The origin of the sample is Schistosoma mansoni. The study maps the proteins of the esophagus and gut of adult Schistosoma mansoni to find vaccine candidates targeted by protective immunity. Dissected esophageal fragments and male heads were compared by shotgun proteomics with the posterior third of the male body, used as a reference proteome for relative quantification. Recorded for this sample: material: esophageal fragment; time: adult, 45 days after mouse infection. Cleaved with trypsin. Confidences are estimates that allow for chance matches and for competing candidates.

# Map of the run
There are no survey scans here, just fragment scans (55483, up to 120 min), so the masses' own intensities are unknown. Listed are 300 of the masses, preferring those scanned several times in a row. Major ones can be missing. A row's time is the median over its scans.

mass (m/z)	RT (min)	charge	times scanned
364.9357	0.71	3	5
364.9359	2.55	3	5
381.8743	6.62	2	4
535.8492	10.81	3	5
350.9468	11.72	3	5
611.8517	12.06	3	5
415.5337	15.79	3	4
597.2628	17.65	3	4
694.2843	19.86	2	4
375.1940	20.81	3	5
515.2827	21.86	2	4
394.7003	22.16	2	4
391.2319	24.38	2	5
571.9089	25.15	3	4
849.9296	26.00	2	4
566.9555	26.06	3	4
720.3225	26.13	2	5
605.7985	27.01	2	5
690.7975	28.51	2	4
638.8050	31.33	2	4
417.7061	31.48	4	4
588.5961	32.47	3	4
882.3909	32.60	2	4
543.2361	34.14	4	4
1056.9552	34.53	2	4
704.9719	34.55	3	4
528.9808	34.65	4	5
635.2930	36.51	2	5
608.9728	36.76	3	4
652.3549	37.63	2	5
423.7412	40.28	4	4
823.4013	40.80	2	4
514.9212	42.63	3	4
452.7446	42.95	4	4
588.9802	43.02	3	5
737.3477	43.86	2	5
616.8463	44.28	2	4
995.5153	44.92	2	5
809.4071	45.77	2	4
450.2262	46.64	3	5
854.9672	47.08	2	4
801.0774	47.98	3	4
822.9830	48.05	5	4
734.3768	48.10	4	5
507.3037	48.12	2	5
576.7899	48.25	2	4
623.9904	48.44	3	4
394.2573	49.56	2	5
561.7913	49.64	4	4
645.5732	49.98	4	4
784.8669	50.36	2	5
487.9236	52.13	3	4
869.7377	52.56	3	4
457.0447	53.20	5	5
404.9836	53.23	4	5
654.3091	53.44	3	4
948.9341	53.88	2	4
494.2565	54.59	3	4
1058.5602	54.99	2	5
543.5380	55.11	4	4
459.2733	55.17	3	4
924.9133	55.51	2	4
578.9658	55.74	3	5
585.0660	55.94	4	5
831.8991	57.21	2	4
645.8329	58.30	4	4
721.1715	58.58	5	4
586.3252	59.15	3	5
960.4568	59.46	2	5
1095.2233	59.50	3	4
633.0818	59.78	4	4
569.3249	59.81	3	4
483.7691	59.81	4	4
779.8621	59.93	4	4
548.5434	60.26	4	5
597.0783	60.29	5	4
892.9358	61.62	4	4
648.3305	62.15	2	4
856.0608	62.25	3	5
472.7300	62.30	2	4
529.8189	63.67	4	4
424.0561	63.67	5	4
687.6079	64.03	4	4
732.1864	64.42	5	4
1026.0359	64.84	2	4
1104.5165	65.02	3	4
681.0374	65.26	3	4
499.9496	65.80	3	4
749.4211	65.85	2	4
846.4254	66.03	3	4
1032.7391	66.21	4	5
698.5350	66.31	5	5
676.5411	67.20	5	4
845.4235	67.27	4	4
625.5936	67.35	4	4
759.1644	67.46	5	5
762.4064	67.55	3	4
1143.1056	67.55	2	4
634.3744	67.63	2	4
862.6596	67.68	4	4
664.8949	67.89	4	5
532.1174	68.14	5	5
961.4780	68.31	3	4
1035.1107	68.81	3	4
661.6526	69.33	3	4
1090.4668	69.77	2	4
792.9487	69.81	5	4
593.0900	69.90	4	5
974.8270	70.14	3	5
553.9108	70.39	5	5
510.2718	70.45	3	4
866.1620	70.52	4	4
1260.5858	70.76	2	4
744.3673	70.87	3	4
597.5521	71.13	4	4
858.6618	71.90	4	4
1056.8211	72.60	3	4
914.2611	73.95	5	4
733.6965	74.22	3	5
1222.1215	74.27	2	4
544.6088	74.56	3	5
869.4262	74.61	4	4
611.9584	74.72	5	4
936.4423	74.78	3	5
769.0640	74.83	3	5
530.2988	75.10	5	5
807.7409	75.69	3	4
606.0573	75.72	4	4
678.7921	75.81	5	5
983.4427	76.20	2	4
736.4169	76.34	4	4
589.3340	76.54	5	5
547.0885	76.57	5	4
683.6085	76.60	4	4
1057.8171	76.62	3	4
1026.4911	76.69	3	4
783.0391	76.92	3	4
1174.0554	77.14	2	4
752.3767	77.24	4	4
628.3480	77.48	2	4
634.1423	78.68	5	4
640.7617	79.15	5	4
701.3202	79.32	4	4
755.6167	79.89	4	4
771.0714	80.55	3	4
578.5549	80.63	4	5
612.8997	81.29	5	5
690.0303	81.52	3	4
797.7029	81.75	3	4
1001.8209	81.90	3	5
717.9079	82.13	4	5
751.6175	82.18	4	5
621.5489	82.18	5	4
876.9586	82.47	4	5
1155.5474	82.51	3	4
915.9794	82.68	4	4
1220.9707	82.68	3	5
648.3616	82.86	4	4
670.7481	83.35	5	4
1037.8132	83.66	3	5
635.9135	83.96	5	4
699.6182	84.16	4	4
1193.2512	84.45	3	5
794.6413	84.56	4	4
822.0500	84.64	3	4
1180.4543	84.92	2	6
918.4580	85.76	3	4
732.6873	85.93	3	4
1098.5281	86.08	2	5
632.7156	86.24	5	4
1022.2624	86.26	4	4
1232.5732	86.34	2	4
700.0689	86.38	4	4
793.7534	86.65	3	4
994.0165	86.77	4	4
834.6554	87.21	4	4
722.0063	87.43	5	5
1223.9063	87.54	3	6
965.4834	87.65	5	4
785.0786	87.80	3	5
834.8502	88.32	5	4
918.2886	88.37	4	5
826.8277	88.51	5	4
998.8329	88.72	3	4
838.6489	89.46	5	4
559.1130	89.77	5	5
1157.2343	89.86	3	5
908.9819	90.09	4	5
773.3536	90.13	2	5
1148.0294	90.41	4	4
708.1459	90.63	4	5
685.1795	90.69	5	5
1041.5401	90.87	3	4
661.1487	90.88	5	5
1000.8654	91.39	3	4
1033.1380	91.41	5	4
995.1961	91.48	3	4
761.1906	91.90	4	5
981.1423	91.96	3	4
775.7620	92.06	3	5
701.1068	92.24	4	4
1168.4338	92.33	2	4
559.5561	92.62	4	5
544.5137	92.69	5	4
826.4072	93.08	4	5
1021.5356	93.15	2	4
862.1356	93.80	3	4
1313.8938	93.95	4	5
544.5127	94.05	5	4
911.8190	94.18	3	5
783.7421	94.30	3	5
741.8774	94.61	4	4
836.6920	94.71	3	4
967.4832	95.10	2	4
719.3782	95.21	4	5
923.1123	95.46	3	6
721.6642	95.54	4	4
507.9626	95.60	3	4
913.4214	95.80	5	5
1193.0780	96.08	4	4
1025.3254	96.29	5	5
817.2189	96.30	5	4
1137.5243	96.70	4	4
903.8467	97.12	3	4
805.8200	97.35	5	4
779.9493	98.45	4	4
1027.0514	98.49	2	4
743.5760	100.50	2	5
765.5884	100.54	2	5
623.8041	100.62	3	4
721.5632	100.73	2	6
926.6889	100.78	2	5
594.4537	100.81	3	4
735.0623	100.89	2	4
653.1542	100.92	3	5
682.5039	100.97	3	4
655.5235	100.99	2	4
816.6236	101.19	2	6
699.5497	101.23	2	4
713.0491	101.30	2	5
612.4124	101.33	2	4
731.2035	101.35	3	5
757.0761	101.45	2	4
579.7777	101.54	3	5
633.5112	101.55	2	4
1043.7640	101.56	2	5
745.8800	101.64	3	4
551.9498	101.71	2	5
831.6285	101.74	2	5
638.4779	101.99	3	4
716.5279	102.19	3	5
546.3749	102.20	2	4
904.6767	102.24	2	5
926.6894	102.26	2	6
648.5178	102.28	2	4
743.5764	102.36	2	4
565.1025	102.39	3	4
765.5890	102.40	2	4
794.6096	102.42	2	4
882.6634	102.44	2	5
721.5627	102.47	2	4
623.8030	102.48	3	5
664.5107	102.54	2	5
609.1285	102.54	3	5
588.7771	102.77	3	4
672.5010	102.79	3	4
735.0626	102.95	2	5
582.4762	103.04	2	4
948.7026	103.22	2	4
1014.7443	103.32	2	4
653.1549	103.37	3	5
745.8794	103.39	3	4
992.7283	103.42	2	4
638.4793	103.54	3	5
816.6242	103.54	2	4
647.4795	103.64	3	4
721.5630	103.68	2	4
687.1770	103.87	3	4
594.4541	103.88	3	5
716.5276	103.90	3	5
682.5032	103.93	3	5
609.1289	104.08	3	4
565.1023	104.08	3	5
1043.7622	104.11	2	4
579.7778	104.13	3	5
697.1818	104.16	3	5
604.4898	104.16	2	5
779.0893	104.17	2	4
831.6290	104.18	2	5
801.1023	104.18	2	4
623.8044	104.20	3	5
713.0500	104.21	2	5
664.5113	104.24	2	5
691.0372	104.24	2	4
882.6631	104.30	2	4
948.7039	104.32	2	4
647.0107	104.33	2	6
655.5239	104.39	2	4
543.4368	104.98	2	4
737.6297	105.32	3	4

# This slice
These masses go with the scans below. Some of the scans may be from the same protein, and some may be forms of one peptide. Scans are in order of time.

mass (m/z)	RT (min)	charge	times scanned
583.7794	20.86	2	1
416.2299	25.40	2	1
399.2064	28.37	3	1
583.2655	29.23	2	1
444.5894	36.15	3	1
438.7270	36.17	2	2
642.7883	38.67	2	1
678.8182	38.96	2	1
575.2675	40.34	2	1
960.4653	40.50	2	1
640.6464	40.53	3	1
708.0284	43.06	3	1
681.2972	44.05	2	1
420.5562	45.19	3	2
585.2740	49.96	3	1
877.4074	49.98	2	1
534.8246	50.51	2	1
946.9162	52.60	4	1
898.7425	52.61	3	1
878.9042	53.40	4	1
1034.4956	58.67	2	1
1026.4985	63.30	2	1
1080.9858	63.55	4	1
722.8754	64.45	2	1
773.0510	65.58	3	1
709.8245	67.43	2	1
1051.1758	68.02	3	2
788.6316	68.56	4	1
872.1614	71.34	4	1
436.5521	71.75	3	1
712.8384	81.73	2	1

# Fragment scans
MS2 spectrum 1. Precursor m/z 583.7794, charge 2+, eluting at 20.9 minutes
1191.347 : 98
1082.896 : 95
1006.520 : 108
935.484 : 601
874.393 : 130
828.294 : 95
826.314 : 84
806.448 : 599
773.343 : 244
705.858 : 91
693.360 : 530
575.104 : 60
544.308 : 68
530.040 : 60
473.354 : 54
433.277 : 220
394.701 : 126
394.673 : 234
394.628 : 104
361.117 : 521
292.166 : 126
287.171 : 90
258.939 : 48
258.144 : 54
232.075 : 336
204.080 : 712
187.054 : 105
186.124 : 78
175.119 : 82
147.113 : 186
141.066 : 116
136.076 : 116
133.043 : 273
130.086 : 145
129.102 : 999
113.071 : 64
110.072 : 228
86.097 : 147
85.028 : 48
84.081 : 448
Likeliest peptide: C[Carbamidomethyl]AELMETGKK
ID confidence: 99%
Peak labels:
- 147.113: y1
- 433.277: y4
- 693.360: y6
- 806.448: y7
- 935.484: y8
- 1006.520: y9
- 232.075: b2
- 361.117: b3
- 129.102: y1-H2O
- 130.086: y1-NH3
- 544.308: y5-H2O
- 133.043: a1
- 204.080: a2
- 186.124: int GK
- 287.171: int TGK
- 84.081: imm K-NH3
- 86.097: imm L/I

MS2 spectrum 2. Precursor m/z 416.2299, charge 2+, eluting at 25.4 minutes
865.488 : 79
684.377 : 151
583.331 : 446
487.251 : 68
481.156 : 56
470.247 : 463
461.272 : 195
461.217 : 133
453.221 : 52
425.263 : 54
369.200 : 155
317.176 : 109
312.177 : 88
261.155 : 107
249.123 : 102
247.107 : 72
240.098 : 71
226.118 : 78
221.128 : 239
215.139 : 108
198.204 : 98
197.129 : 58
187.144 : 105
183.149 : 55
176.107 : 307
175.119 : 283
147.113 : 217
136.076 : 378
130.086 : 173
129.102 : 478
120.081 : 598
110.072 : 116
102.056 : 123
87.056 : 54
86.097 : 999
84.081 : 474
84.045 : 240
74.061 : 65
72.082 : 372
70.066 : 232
Likeliest peptide: FTLTGHR
ID confidence: 90%
Peak labels:
- 175.119: y1
- 312.177: y2
- 369.200: y3
- 470.247: y4
- 583.331: y5
- 684.377: y6
- 249.123: b2
- 453.221: y4-NH3
- 221.128: a2
- 187.144: int TL-CO
- 197.129: int TL-H2O
- 215.139: int TL
- 74.061: imm T
- 86.097: imm L/I
- 110.072: imm H
- 120.081: imm F

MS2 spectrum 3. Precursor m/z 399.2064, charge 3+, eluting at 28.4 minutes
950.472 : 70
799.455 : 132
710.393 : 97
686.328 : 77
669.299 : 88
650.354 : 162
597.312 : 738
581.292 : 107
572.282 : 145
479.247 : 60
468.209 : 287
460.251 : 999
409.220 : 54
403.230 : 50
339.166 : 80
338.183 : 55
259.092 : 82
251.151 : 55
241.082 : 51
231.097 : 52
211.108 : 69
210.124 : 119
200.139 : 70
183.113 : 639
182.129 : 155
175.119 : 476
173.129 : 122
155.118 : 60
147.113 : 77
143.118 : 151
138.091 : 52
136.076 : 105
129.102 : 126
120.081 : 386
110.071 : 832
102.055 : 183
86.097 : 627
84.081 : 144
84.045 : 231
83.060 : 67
Likeliest peptide: QVEEIHGLDR
ID confidence: 99%
Peak labels:
- 175.119: y1
- 403.230: y3
- 460.251: y4
- 597.312: y5
- 710.393: y6
- 950.472: y8-H2O
- 210.124: b2-H2O
- 211.108: b2-NH3
- 339.166: b3-H2O
- 468.209: b4-H2O
- 581.292: b5-H2O
- 200.139: a2
- 231.097: int EE-CO
- 241.082: int EE-H2O
- 251.151: int IH
- 259.092: int EE
- 84.045: imm E-H2O
- 86.097: imm L/I
- 102.055: imm E
- 110.071: imm H

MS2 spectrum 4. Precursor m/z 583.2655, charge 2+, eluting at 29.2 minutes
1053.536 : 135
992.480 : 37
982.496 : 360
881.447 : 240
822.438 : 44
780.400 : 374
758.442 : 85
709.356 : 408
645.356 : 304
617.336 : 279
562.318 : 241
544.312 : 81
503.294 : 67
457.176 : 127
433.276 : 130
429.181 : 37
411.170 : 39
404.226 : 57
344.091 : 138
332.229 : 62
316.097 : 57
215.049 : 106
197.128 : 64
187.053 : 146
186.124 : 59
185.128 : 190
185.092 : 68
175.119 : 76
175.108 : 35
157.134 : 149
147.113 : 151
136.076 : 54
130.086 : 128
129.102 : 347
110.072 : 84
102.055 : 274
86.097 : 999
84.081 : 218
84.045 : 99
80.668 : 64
Likeliest peptide: C[Pyro-carbamidomethyl]AELM[Oxidation]ETGKK
ID confidence: 75%
Peak labels:
- 147.113: y1
- 332.229: y3
- 433.276: y4
- 562.318: y5
- 709.356: y6
- 822.438: y7
- 215.049: b2
- 344.091: b3
- 457.176: b4
- 129.102: y1-H2O
- 130.086: y1-NH3
- 544.312: y5-H2O
- 645.356: y6-CH4SO
- 758.442: y7-CH4SO
- 187.053: a2
- 316.097: a3
- 429.181: a4
- 186.124: int GK
- 84.045: imm E-H2O
- 84.081: imm K-NH3
- 86.097: imm L/I
- 102.055: imm E

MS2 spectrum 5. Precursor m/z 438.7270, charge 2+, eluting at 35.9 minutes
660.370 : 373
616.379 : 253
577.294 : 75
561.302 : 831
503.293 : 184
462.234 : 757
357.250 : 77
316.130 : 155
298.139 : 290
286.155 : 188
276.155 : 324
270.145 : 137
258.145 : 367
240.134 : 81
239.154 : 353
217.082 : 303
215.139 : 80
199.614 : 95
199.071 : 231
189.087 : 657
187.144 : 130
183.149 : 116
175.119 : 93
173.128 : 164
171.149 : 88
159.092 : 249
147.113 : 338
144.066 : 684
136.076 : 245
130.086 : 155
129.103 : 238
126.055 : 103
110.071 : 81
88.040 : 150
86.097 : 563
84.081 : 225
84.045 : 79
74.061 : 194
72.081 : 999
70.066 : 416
Likeliest peptide: DTVVWEK
ID confidence: 99%
Peak labels:
- 147.113: y1
- 276.155: y2
- 462.234: y3
- 561.302: y4
- 660.370: y5
- 217.082: b2
- 129.103: y1-H2O
- 130.086: y1-NH3
- 258.145: y2-H2O
- 199.071: b2-H2O
- 298.139: b3-H2O
- 88.040: a1
- 189.087: a2
- 286.155: int VW
- 316.130: int WE
- 72.081: imm V
- 74.061: imm T
- 84.045: imm E-H2O
- 84.081: imm K-NH3
- 159.092: imm W

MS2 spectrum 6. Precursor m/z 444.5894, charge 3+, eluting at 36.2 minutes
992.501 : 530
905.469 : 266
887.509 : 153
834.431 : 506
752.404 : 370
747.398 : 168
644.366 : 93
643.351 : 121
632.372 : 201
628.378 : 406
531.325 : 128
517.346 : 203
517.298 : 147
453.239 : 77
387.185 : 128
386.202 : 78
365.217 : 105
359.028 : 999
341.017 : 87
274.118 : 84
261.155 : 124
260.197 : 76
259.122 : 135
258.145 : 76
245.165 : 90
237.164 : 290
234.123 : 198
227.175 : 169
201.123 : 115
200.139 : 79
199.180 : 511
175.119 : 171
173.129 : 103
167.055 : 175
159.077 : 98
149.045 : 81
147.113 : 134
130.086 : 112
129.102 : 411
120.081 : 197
Likeliest peptide: LLLSASDDKTIR
ID confidence: 99%
Peak labels:
- 175.119: y1
- 517.346: y4
- 632.372: y5
- 747.398: y6
- 834.431: y7
- 905.469: y8
- 453.239: y8++
- 992.501: y9
- 227.175: b2
- 199.180: a2

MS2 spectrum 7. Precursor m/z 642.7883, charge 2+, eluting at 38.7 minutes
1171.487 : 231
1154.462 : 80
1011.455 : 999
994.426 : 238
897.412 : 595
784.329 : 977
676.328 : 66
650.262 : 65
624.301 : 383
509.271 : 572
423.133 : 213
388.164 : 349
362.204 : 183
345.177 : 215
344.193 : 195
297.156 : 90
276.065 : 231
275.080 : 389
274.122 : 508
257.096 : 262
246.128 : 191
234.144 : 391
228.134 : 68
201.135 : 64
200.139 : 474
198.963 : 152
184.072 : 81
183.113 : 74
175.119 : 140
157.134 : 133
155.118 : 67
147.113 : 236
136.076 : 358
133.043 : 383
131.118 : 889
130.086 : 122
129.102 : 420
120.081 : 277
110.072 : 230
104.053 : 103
Likeliest peptide: IC[Carbamidomethyl]NLC[Carbamidomethyl]DFQSK
ID confidence: 99%
Peak labels:
- 147.113: y1
- 234.144: y2
- 362.204: y3
- 509.271: y4
- 624.301: y5
- 784.329: y6
- 897.412: y7
- 1011.455: y8
- 1171.487: y9
- 274.122: b2
- 388.164: b3
- 129.102: y1-H2O
- 130.086: y1-NH3
- 344.193: y3-H2O
- 345.177: y3-NH3
- 994.426: y8-NH3
- 1154.462: y9-NH3
- 246.128: a2
- 200.139: int NL-CO
- 228.134: int NL
- 275.080: int C[Carbamidomethyl]N
- 276.065: int C[Carbamidomethyl]D
- 423.133: int C[Carbamidomethyl]DF
- 120.081: imm F
- 133.043: imm C(cam)

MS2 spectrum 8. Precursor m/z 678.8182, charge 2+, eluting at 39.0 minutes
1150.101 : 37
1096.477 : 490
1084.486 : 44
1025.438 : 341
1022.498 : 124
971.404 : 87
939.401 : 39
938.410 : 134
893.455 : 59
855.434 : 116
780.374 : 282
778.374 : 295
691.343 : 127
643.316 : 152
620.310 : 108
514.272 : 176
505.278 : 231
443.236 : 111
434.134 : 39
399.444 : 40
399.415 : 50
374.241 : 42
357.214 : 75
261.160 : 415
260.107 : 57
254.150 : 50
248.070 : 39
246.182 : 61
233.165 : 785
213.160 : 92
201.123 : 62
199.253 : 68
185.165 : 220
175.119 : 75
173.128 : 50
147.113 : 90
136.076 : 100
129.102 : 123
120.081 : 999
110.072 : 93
Likeliest peptide: FLASC[Carbamidomethyl]SADMQVK
ID confidence: 99%
Peak labels:
- 147.113: y1
- 246.182: y2
- 374.241: y3
- 505.278: y4
- 620.310: y5
- 691.343: y6
- 778.374: y7
- 938.410: y8
- 1025.438: y9
- 1096.477: y10
- 261.160: b2
- 129.102: y1-H2O
- 357.214: y3-NH3
- 233.165: a2
- 248.070: int SC[Carbamidomethyl]
- 260.107: int MQ
- 434.134: int C[Carbamidomethyl]SAD
- 120.081: imm F

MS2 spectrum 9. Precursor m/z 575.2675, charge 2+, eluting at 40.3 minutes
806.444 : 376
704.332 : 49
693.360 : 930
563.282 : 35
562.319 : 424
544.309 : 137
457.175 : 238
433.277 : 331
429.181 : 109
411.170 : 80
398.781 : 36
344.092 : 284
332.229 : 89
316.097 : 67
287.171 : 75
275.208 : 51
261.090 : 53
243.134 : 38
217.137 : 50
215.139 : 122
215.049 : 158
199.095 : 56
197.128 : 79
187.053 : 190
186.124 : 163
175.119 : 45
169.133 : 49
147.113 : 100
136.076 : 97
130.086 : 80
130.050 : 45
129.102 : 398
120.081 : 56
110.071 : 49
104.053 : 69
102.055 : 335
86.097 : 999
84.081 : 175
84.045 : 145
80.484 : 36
Relative to scan 1, this peptide measures about 17.02 Da lighter. The peaks in common include that scan's y1, y4, y6 and y7. Moved by the same mass: that scan's b2 to 215.049, b3 to 344.092.
Likeliest peptide: C[Pyro-carbamidomethyl]AELMETGKK
ID confidence: 75%
Peak labels:
- 147.113: y1
- 275.208: y2
- 332.229: y3
- 433.277: y4
- 562.319: y5
- 693.360: y6
- 806.444: y7
- 215.049: b2
- 344.092: b3
- 457.175: b4
- 129.102: y1-H2O
- 130.086: y1-NH3
- 544.309: y5-H2O
- 187.053: a2
- 316.097: a3
- 429.181: a4
- 186.124: int GK
- 215.139: int EL-CO
- 243.134: int EL
- 261.090: int ME
- 287.171: int TGK
- 84.045: imm E-H2O
- 84.081: imm K-NH3
- 86.097: imm L/I
- 102.055: imm E
- 104.053: imm M

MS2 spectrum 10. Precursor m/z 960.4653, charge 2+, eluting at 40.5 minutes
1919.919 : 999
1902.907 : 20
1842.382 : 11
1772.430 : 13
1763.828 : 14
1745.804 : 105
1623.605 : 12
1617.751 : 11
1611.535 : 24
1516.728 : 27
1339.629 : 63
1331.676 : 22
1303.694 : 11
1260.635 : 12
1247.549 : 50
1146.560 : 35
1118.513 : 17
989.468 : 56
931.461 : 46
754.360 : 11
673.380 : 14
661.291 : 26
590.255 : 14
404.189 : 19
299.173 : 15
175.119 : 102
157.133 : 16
Likeliest peptide: ALNAFREESQLAGENDR
ID confidence: 99%
Peak labels:
- 175.119: y1
- 404.189: y3
- 590.255: y5
- 661.291: y6
- 989.468: y9
- 1118.513: y10
- 1247.549: y11
- 299.173: b3
- 673.380: b6
- 931.461: b8
- 1146.560: b10
- 1516.728: b14
- 1745.804: b16
- 157.133: a2
- 1919.919: p

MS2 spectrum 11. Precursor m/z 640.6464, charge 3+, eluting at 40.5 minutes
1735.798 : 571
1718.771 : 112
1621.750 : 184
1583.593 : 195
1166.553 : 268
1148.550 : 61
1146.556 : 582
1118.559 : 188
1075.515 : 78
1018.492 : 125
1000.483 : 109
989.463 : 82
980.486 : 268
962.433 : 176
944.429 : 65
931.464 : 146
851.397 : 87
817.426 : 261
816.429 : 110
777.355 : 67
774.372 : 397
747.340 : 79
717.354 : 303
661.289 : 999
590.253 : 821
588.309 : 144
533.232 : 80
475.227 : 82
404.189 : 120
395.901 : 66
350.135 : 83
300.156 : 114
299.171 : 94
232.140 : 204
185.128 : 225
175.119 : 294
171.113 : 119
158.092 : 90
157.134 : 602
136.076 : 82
Same neutral mass as scan 10, at another charge and at about the same time. Recurring here: that scan's b3, b8, b10, y1, y3, y5, y6 and y9.
Likeliest peptide: ALNAFREESQLAGENDR
ID confidence: 99%
Peak labels:
- 175.119: y1
- 404.189: y3
- 533.232: y4
- 590.253: y5
- 661.289: y6
- 774.372: y7
- 989.463: y9
- 1621.750: y14
- 1735.798: y15
- 185.128: b2
- 299.171: b3
- 931.464: b8
- 1018.492: b9
- 1146.556: b10
- 158.092: y1-NH3
- 1718.771: y15-NH3
- 1000.483: b9-H2O
- 157.134: a2
- 1118.559: a10
Likely interfering peptide: IGEYVEIQDGR, 2+, precursor 639.82. Ions: b2 171.113, y2 232.140, b3 300.156, y4 475.227, y5 588.309, y6 717.354

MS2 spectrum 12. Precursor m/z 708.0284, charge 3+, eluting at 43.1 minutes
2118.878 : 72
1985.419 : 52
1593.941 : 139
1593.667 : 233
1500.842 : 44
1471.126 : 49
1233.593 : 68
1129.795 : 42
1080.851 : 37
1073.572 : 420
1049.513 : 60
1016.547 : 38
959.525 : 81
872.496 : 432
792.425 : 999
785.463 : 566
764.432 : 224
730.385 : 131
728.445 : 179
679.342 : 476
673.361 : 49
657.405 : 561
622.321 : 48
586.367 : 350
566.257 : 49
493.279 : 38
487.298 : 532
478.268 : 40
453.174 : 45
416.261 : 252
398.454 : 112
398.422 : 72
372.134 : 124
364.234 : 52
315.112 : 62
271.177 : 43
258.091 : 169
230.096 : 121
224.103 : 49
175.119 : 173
Likeliest peptide: LIHEEGLPC[Carbamidomethyl]GGSSGAAVAGAIR
ID confidence: 99%
Peak labels:
- 175.119: y1
- 416.261: y4
- 487.298: y5
- 586.367: y6
- 657.405: y7
- 728.445: y8
- 785.463: y9
- 872.496: y10
- 959.525: y11
- 1016.547: y12
- 1073.572: y13
- 1233.593: y14
- 364.234: b3
- 493.279: b4
- 622.321: b5
- 679.342: b6
- 792.425: b7
- 1049.513: b9
- 271.177: y2-NH3
- 764.432: a7
- 230.096: int PC[Carbamidomethyl]-CO
- 258.091: int PC[Carbamidomethyl]
- 315.112: int PC[Carbamidomethyl]G
- 372.134: int PC[Carbamidomethyl]GG
- 453.174: int HEEG

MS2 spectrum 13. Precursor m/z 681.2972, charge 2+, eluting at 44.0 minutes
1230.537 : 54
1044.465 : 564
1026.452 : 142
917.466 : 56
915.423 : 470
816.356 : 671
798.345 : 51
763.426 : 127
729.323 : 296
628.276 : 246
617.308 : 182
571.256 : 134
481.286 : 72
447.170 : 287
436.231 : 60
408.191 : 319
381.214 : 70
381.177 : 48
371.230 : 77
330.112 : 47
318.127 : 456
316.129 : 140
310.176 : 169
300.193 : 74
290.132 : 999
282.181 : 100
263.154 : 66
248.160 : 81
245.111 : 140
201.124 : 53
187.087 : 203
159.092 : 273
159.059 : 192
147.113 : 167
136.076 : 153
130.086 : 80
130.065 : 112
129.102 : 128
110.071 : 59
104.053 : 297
Likeliest peptide: MWEVSTGYC[Carbamidomethyl]TK
ID confidence: 99%
Peak labels:
- 147.113: y1
- 248.160: y2
- 408.191: y3
- 571.256: y4
- 628.276: y5
- 729.323: y6
- 816.356: y7
- 915.423: y8
- 1044.465: y9
- 1230.537: y10
- 318.127: b2
- 447.170: b3
- 129.102: y1-H2O
- 130.086: y1-NH3
- 798.345: y7-H2O
- 1026.452: y9-H2O
- 290.132: a2
- 316.129: int WE
- 104.053: imm M
- 136.076: imm Y
- 159.092: imm W

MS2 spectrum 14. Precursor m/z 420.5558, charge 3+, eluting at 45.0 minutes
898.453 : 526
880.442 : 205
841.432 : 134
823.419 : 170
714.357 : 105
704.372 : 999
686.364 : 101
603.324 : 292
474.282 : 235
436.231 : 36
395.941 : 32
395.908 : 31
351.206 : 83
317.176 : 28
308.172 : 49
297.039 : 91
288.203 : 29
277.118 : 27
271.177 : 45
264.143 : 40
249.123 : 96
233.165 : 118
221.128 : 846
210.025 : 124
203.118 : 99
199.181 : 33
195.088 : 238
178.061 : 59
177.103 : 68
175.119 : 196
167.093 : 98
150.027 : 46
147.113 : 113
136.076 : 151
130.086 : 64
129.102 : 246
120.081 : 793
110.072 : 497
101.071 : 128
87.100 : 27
Likeliest peptide: TFIGHTEWIR
ID confidence: 99%
Peak labels:
- 175.119: y1
- 288.203: y2
- 474.282: y3
- 603.324: y4
- 704.372: y5
- 841.432: y6
- 898.453: y7
- 249.123: b2
- 271.177: y2-NH3
- 686.364: y5-H2O
- 823.419: y6-H2O
- 880.442: y7-H2O
- 221.128: a2
- 167.093: int GH-CO
- 195.088: int GH
- 308.172: int IGH
- 110.072: imm H
- 120.081: imm F

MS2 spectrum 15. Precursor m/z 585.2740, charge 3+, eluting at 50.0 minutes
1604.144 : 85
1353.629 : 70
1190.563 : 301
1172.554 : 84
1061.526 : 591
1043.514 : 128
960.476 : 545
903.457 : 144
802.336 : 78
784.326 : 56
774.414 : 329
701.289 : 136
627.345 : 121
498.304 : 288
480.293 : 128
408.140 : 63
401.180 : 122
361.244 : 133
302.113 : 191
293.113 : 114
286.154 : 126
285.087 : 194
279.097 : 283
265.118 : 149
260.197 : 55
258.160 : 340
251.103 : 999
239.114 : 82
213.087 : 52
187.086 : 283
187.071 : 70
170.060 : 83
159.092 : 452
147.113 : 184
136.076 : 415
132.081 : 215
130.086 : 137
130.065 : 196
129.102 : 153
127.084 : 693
Likeliest peptide: VWDYETGEFEHTLK
ID confidence: 99%
Peak labels:
- 147.113: y1
- 260.197: y2
- 361.244: y3
- 498.304: y4
- 627.345: y5
- 774.414: y6
- 903.457: y7
- 960.476: y8
- 1061.526: y9
- 1190.563: y10
- 1353.629: y11
- 286.154: b2
- 401.180: b3
- 129.102: y1-H2O
- 130.086: y1-NH3
- 480.293: y4-H2O
- 1043.514: y9-H2O
- 1172.554: y10-H2O
- 258.160: a2
- 187.071: int GE
- 239.114: int HT
- 251.103: int DY-CO
- 265.118: int YE-CO
- 279.097: int DY
- 293.113: int YE
- 302.113: int WD
- 408.140: int DYE
- 136.076: imm Y
- 159.092: imm W

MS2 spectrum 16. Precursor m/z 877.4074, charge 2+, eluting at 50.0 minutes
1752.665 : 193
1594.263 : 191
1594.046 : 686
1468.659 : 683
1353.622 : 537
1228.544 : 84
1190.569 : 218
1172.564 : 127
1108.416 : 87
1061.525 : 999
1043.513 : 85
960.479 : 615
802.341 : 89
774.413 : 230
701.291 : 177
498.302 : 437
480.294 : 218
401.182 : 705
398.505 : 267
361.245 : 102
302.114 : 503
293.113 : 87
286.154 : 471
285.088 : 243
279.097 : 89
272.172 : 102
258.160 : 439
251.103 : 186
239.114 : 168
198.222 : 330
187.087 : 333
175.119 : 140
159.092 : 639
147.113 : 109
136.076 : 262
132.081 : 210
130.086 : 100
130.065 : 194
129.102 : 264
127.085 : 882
The same neutral mass as scan 15, in a different charge state and at about the same time. The peaks in common include that scan's y1, y3, y4, y6, y8, y9, y10 and y11.
Likeliest peptide: VWDYETGEFEHTLK
ID confidence: 99%
Peak labels:
- 147.113: y1
- 361.245: y3
- 498.302: y4
- 774.413: y6
- 960.479: y8
- 1061.525: y9
- 1190.569: y10
- 1353.622: y11
- 1468.659: y12
- 286.154: b2
- 401.182: b3
- 129.102: y1-H2O
- 130.086: y1-NH3
- 480.294: y4-H2O
- 1043.513: y9-H2O
- 1172.564: y10-H2O
- 258.160: a2
- 239.114: int HT
- 251.103: int DY-CO
- 279.097: int DY
- 293.113: int YE
- 302.114: int WD
- 136.076: imm Y
- 159.092: imm W

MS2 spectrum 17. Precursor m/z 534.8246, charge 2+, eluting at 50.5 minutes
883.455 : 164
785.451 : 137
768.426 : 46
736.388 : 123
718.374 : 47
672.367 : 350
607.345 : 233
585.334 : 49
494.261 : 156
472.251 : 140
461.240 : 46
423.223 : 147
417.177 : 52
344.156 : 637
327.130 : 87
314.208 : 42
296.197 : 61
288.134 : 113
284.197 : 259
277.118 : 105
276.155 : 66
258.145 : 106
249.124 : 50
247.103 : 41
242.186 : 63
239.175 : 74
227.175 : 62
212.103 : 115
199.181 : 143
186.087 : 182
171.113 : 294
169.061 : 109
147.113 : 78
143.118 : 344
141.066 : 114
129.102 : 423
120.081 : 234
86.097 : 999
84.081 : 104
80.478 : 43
Likeliest peptide: GILLSLKPNN
ID confidence: 99%
Peak labels:
- 247.103: y2
- 344.156: y3
- 472.251: y4
- 585.334: y5
- 672.367: y6
- 785.451: y7
- 171.113: b2
- 284.197: b3
- 327.130: y3-NH3
- 768.426: y7-NH3
- 143.118: a2
- 199.181: int IL-CO
- 212.103: int PN
- 227.175: int IL
- 242.186: int LK
- 296.197: int LLS-H2O
- 314.208: int LLS
- 84.081: imm K-NH3
- 86.097: imm L/I
Likely interfering peptide: ANFELAFEK, 2+, precursor 534.77. Ions: y1 147.113, b2 186.087, y2 276.155, y3 423.223, y4 494.261, y5 607.345, y6 736.388, y7 883.455

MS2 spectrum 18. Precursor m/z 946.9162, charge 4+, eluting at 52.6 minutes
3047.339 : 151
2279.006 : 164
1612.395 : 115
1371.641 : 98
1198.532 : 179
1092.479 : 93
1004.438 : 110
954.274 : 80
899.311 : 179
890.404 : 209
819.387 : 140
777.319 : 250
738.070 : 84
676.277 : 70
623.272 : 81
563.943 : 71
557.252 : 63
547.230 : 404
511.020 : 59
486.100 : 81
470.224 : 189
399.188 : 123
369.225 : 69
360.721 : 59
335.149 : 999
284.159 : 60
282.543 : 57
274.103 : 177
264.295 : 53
Likeliest peptide: SGEPVSDASYVFLNGQSTM[Oxidation]NDSHFGHNLTEPDC[Carbamidomethyl]R
ID confidence: 90%
Peak labels:
- 335.149: y2
- 547.230: y4
- 676.277: y5
- 777.319: y6
- 890.404: y7
- 1004.438: y8
- 1198.532: y10
- 274.103: b3
- 470.224: b5
- 557.252: b6
- 1092.479: b11
- 284.159: int PVS
- 399.188: int PVSD

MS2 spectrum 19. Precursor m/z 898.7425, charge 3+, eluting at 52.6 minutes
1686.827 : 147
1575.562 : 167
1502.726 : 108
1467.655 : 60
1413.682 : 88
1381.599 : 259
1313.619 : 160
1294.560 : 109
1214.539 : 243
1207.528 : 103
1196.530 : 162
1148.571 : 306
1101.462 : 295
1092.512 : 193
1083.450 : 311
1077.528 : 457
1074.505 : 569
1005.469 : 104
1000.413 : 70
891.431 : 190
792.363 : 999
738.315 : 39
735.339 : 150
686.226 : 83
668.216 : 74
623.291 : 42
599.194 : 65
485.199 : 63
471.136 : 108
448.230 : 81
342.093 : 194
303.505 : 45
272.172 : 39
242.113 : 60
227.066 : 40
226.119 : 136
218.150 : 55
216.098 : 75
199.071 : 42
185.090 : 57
Likeliest peptide: ANNSVHDFDTIVSSDSNVGGTESWR
ID confidence: 99%
Peak labels:
- 448.230: y3
- 735.339: y6
- 792.363: y7
- 891.431: y8
- 1005.469: y9
- 1092.512: y10
- 1207.528: y11
- 1294.560: y12
- 1381.599: y13
- 623.291: b6
- 738.315: b7
- 1000.413: b9
- 1101.462: b10
- 1214.539: b11
- 1313.619: b12
- 1074.505: y10-H2O
- 1083.450: b10-H2O
- 1196.530: b11-H2O
- 216.098: int GGT

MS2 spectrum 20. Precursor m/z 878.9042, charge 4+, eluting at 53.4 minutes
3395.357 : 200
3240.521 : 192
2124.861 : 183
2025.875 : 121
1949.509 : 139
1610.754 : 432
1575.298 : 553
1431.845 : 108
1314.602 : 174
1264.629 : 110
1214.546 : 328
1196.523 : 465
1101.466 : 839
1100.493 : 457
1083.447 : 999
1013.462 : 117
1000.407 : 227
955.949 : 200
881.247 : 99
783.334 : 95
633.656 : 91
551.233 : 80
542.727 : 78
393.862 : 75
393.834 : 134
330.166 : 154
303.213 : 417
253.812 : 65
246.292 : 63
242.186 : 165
Against scan 19, the neutral mass is about 818.38 Da heavier. Recurring here: that scan's b9, b10 and b11. Moved by the same mass: that scan's y7 to 1610.754 (y13 here).
Likeliest peptide: ANNSVHDFDTIVSSDSNVGGTESWREEFEKR
ID confidence: 90%
Peak labels:
- 303.213: y2
- 393.862: y8+++
- 1610.754: y13
- 955.949: y16++
- 1013.462: y17++
- 1100.493: y19++
- 1314.602: y23++
- 1000.407: b9
- 1101.466: b10
- 551.233: b10++
- 1214.546: b11
- 1083.447: b10-H2O
- 542.727: b10-NH3++
- 1196.523: b11-H2O
- 330.166: int DTI

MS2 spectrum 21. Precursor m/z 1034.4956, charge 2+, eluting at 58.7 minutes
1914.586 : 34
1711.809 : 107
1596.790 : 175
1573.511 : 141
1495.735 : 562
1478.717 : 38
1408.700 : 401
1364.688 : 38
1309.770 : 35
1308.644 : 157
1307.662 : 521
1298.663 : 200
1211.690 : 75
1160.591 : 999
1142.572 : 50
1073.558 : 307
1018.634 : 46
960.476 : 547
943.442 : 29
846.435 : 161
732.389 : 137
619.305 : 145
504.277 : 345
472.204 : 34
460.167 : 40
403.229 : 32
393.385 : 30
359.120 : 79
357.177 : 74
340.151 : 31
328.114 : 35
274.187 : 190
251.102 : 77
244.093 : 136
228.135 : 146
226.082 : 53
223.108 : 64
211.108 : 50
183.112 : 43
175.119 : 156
Likeliest peptide: LNEDTSTFSLNNLDTEVR
ID confidence: 99%
Peak labels:
- 175.119: y1
- 274.187: y2
- 403.229: y3
- 504.277: y4
- 619.305: y5
- 732.389: y6
- 846.435: y7
- 960.476: y8
- 1073.558: y9
- 1160.591: y10
- 1307.662: y11
- 1408.700: y12
- 1495.735: y13
- 1596.790: y14
- 1711.809: y15
- 228.135: b2
- 357.177: b3
- 472.204: b4
- 943.442: y8-NH3
- 1142.572: y10-H2O
- 1478.717: y13-NH3
- 211.108: b2-NH3
- 340.151: b3-NH3
- 226.082: int NE-H2O
- 244.093: int NE
- 359.120: int NED
- 460.167: int NEDT

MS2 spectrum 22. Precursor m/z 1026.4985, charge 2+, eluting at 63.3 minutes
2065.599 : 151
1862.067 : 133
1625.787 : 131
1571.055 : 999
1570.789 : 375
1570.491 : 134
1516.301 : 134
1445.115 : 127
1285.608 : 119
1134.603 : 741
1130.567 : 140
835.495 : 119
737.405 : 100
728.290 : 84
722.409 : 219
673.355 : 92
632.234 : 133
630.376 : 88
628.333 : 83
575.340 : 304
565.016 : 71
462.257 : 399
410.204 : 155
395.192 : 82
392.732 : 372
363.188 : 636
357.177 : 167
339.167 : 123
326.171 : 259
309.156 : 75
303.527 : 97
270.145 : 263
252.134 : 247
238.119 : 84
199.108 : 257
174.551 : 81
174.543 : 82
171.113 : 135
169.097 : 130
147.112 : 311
Likeliest peptide: TPASANFDNPDSLFLVSEK
ID confidence: 99%
Peak labels:
- 147.112: y1
- 363.188: y3
- 462.257: y4
- 575.340: y5
- 722.409: y6
- 835.495: y7
- 1134.603: y10
- 199.108: b2
- 270.145: b3
- 357.177: b4
- 252.134: b3-H2O
- 339.167: b4-H2O
- 410.204: b5-H2O
- 171.113: a2
- 169.097: int PA
- 673.355: int PDSLFL

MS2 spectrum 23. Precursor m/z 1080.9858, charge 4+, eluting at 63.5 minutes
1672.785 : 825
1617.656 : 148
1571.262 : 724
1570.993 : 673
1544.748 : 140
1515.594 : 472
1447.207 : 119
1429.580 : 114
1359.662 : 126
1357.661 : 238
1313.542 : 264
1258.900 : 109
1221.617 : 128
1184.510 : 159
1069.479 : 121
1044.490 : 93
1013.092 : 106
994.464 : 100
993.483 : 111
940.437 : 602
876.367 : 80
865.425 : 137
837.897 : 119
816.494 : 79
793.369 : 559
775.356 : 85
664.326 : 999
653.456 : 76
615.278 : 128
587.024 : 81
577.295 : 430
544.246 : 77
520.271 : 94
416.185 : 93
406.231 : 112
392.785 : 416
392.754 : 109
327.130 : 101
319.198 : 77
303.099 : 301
Likeliest peptide: unidentified

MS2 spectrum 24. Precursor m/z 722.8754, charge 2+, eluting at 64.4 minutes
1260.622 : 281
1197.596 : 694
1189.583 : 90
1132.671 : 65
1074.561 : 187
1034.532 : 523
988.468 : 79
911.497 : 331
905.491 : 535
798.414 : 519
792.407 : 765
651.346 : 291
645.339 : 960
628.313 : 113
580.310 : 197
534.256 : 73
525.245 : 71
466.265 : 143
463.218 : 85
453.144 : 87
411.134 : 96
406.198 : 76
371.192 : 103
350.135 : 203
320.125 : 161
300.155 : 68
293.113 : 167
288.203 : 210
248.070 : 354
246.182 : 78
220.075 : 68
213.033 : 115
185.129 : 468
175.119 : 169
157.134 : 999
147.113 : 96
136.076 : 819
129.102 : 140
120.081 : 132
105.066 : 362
Likeliest peptide: AIADYLFANGYVK
ID confidence: 99%
Peak labels:
- 147.113: y1
- 246.182: y2
- 466.265: y4
- 580.310: y5
- 651.346: y6
- 798.414: y7
- 911.497: y8
- 1074.561: y9
- 1189.583: y10
- 1260.622: y11
- 185.129: b2
- 371.192: b4
- 534.256: b5
- 129.102: y1-H2O
- 157.134: a2
- 300.155: int IAD
- 350.135: int ADY
- 463.218: int IADY
- 120.081: imm F
- 136.076: imm Y

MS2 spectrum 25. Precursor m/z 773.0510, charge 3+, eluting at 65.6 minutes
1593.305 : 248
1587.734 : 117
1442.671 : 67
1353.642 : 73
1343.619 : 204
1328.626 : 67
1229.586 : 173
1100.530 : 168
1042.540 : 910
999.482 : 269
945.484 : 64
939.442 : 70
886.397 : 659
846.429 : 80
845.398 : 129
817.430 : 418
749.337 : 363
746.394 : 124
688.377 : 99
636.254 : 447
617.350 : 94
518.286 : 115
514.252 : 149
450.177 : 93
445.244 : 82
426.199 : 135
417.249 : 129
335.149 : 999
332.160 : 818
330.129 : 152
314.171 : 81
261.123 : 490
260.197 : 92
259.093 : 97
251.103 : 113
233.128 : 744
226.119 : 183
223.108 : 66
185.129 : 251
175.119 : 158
Likeliest peptide: LAPYAITGSVDQTIHIWDC[Carbamidomethyl]R picked at isotope +1
ID confidence: 85%
Peak labels:
- 175.119: y1
- 335.149: y2
- 450.177: y3
- 636.254: y4
- 749.337: y5
- 886.397: y6
- 999.482: y7
- 1100.530: y8
- 1343.619: y10
- 1442.671: y11
- 185.129: b2
- 445.244: b4
- 417.249: a4
- 332.160: int APY

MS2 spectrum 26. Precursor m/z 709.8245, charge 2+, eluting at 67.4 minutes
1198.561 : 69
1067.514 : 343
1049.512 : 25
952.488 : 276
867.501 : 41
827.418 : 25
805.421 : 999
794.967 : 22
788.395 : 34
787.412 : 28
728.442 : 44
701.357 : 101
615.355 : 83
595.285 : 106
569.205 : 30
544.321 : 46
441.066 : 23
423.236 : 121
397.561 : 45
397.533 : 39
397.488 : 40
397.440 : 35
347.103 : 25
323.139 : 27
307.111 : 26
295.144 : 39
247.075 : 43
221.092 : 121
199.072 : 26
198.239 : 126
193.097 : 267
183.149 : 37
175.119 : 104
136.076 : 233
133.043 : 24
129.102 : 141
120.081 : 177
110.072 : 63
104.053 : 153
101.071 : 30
Likeliest peptide: GYMDFPLGDTFR
ID confidence: 99%
Peak labels:
- 175.119: y1
- 423.236: y3
- 595.285: y5
- 805.421: y7
- 952.488: y8
- 1067.514: y9
- 1198.561: y10
- 221.092: b2
- 787.412: y7-H2O
- 788.395: y7-NH3
- 1049.512: y9-H2O
- 193.097: a2
- 247.075: int MD
- 104.053: imm M
- 120.081: imm F
- 136.076: imm Y

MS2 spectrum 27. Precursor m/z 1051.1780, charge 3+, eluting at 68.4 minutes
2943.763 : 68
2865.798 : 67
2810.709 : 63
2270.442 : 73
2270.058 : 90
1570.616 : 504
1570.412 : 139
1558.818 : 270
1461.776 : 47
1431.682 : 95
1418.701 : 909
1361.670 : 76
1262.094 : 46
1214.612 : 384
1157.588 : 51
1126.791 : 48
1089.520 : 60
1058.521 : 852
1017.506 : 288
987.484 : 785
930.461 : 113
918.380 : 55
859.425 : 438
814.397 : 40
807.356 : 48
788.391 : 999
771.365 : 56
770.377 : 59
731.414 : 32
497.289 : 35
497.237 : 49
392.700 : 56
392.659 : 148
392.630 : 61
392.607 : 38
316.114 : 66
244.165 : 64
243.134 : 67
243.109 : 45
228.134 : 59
Likeliest peptide: LNEAEKEFQSMQNAIGFGVAGAAPGSGLSDR
ID confidence: 90%
Peak labels:
- 788.391: y8
- 859.425: y9
- 930.461: y10
- 987.484: y11
- 1058.521: y12
- 1157.588: y13
- 1214.612: y14
- 1361.670: y15
- 1418.701: y16
- 228.134: b2
- 814.397: b7
- 1089.520: b9
- 1431.682: b29++
- 770.377: y8-H2O
- 771.365: y8-NH3
- 243.109: int QN

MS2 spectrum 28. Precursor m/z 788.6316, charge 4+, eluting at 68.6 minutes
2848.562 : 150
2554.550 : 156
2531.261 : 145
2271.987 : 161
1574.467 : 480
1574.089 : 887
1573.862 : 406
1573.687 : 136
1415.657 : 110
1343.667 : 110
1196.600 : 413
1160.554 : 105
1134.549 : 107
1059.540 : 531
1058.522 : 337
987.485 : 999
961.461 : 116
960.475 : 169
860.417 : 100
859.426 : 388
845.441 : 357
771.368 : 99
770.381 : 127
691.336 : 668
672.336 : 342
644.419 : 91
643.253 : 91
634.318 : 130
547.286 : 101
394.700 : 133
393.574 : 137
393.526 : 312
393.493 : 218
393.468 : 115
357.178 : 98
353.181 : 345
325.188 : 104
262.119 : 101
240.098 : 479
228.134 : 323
The same neutral mass as scan 27, at another charge and at about the same time. Recurring here: that scan's b2, y9, y11 and y12.
Likeliest peptide: LNEAEKEFQSMQNAIGFGVAGAAPGSGLSDR
ID confidence: 90%
Peak labels:
- 547.286: y5
- 634.318: y6
- 691.336: y7
- 394.700: y8++
- 859.426: y9
- 987.485: y11
- 1058.522: y12
- 228.134: b2
- 357.178: b3
- 961.461: b8
- 770.381: y8-H2O
- 771.368: y8-NH3
- 1196.600: y14-H2O
- 1343.667: y15-H2O
- 672.336: y15-H2O++
- 1160.554: y24-H2O++
- 262.119: int GFG

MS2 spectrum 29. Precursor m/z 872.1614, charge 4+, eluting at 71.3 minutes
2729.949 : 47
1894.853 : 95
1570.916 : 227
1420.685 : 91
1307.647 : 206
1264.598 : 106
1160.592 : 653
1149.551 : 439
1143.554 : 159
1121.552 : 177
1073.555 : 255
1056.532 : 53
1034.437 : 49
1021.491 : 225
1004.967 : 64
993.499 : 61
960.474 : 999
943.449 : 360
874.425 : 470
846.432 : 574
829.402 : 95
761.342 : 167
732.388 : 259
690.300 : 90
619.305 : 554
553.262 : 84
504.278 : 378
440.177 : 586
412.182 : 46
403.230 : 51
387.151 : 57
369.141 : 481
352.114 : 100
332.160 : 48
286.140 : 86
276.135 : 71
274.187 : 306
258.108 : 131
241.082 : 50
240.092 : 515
Against scan 21, the neutral mass is about 1417.64 Da heavier. Shared peaks include scan 21's y4, y5, y6, y7, y8, y9, y10 and y11.
Likeliest peptide: EQEALGDLGDDFKLNEDTSTFSLNNLDTEVR
ID confidence: 90%
Peak labels:
- 274.187: y2
- 403.230: y3
- 504.278: y4
- 619.305: y5
- 732.388: y6
- 846.432: y7
- 960.474: y8
- 1073.555: y9
- 1160.592: y10
- 1307.647: y11
- 258.108: b2
- 387.151: b3
- 829.402: y7-NH3
- 943.449: y8-NH3
- 1056.532: y9-NH3
- 1143.554: y10-NH3
- 241.082: b2-NH3
- 369.141: b3-H2O
- 440.177: b4-H2O
- 553.262: b5-H2O
- 286.140: int LGD

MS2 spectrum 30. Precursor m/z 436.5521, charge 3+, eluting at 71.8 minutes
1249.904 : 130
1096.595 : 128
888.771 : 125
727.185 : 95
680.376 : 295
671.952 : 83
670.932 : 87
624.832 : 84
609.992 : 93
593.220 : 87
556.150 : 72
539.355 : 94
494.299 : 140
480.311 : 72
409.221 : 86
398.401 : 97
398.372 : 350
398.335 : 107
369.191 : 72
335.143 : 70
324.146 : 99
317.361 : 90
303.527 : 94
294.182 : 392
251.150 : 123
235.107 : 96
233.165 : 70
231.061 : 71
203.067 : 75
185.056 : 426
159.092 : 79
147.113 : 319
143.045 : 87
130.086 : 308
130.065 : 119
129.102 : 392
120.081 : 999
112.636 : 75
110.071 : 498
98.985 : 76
Likeliest peptide: DDFLHWSLFK
ID confidence: 99%
Peak labels:
- 147.113: y1
- 294.182: y2
- 494.299: y4
- 680.376: y5
- 409.221: y6++
- 231.061: b2
- 129.102: y1-H2O
- 130.086: y1-NH3
- 203.067: a2
- 251.150: int LH
- 324.146: int HW
- 110.071: imm H
- 120.081: imm F
- 159.092: imm W

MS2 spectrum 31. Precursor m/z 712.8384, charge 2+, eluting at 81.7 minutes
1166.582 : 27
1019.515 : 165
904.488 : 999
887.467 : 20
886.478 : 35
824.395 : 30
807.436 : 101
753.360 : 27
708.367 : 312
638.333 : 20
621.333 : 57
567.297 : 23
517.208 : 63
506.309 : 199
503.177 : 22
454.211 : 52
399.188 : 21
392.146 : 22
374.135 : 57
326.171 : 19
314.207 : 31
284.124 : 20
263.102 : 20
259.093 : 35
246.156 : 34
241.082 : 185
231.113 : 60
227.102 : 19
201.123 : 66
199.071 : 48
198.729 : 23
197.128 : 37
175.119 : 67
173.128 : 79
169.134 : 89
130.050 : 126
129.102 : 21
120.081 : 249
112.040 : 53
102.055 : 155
Likeliest peptide: [Acetyl]-SEFDPVSDFLAR
ID confidence: 99%
Peak labels:
- 175.119: y1
- 246.156: y2
- 506.309: y4
- 621.333: y5
- 708.367: y6
- 807.436: y7
- 904.488: y8
- 1019.515: y9
- 1166.582: y10
- 130.050: b1
- 259.093: b2
- 886.478: y8-H2O
- 887.467: y8-NH3
- 241.082: b2-H2O
- 503.177: b4-H2O
- 102.055: a1
- 169.134: int PV-CO
- 197.128: int PV
- 263.102: int FD
- 374.135: int EFD-H2O
- 392.146: int EFD
- 399.188: int DPVS
- 120.081: imm F
Likely interfering peptide: SILLGPEVFVEQADALC[Carbamidomethyl]FK, 3+, precursor 712.70. Ions: b2 201.123, b3 314.207, y3 454.211, y4 567.297, y5 638.333, y6 753.360, y7 824.395

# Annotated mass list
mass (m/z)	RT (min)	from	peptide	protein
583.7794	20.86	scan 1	C[Carbamidomethyl]AELMETGKK	Clathrin light chain (G4VKR5)
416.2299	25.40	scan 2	FTLTGHR	Smp_129340
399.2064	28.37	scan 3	QVEEIHGLDR	cystathionine beta-synthase (G4LXX5)
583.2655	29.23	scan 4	C[Pyro-carbamidomethyl]AELM[Oxidation]ETGKK (uncertain)	Clathrin light chain (G4VKR5), if the peptide is right
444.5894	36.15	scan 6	LLLSASDDKTIR	Smp_129340
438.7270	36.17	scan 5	DTVVWEK	Clathrin light chain (G4VKR5)
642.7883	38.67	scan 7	IC[Carbamidomethyl]NLC[Carbamidomethyl]DFQSK	Clathrin light chain (G4VKR5)
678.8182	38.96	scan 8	FLASC[Carbamidomethyl]SADMQVK	Smp_129340
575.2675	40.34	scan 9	C[Pyro-carbamidomethyl]AELMETGKK (uncertain)	Clathrin light chain (G4VKR5), if the peptide is right
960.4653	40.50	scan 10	ALNAFREESQLAGENDR	Smp_129340
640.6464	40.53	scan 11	ALNAFREESQLAGENDR	Smp_129340
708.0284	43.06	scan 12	LIHEEGLPC[Carbamidomethyl]GGSSGAAVAGAIR	cystathionine beta-synthase (G4LXX5)
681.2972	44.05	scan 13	MWEVSTGYC[Carbamidomethyl]TK	Smp_129340
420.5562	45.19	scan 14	TFIGHTEWIR	Smp_129340
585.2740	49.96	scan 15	VWDYETGEFEHTLK	Smp_129340
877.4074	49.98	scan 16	VWDYETGEFEHTLK	Smp_129340
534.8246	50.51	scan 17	GILLSLKPNN	Clathrin light chain (G4VKR5)
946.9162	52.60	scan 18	SGEPVSDASYVFLNGQSTM[Oxidation]NDSHFGHNLTEPDC[Carbamidomethyl]R	Clathrin light chain (G4VKR5)
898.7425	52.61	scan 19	ANNSVHDFDTIVSSDSNVGGTESWR	Clathrin light chain (G4VKR5)
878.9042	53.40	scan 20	ANNSVHDFDTIVSSDSNVGGTESWREEFEKR	Clathrin light chain (G4VKR5)
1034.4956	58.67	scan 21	LNEDTSTFSLNNLDTEVR	Clathrin light chain (G4VKR5)
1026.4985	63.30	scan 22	TPASANFDNPDSLFLVSEK	cystathionine beta-synthase (G4LXX5)
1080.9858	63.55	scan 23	unknown	-
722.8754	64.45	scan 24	AIADYLFANGYVK	Smp_129340
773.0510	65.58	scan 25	LAPYAITGSVDQTIHIWDC[Carbamidomethyl]R picked at isotope +1	Smp_129340
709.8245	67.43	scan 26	GYMDFPLGDTFR	cystathionine beta-synthase (G4LXX5)
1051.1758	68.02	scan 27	LNEAEKEFQSMQNAIGFGVAGAAPGSGLSDR	Smp_129340
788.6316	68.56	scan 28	LNEAEKEFQSMQNAIGFGVAGAAPGSGLSDR	Smp_129340
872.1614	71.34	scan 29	EQEALGDLGDDFKLNEDTSTFSLNNLDTEVR	Clathrin light chain (G4VKR5)
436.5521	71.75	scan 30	DDFLHWSLFK	cystathionine beta-synthase (G4LXX5)
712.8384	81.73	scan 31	[Acetyl]-SEFDPVSDFLAR	Clathrin light chain (G4VKR5)

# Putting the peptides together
- Scans 1, 5, 7, 17, 18, 19, 20, 21, 29 and 31: 10 peptides of Clathrin light chain (G4VKR5). These scans cover residues 2-109, 121-130, 173-189 and 201-210 of its 210 residues. Scans 4 and 9 may belong here too.
- Scans 2, 6, 8, 10, 11, 13, 14, 15, 16, 24, 25, 27 and 28: 10 peptides of Lissencephaly-1 homolog (Smp_129340, C4Q0P6). These scans cover residues 14-43, 70-100, 116-122, 148-161, 178-189, 232-252, 359-370 and 398-417 of its 417 residues.
- Scans 3, 12, 22, 26 and 30: 5 peptides of cystathionine beta-synthase (G4LXX5). These scans cover residues 153-171, 303-324, 362-373, 460-469 and 494-503 of its 504 residues.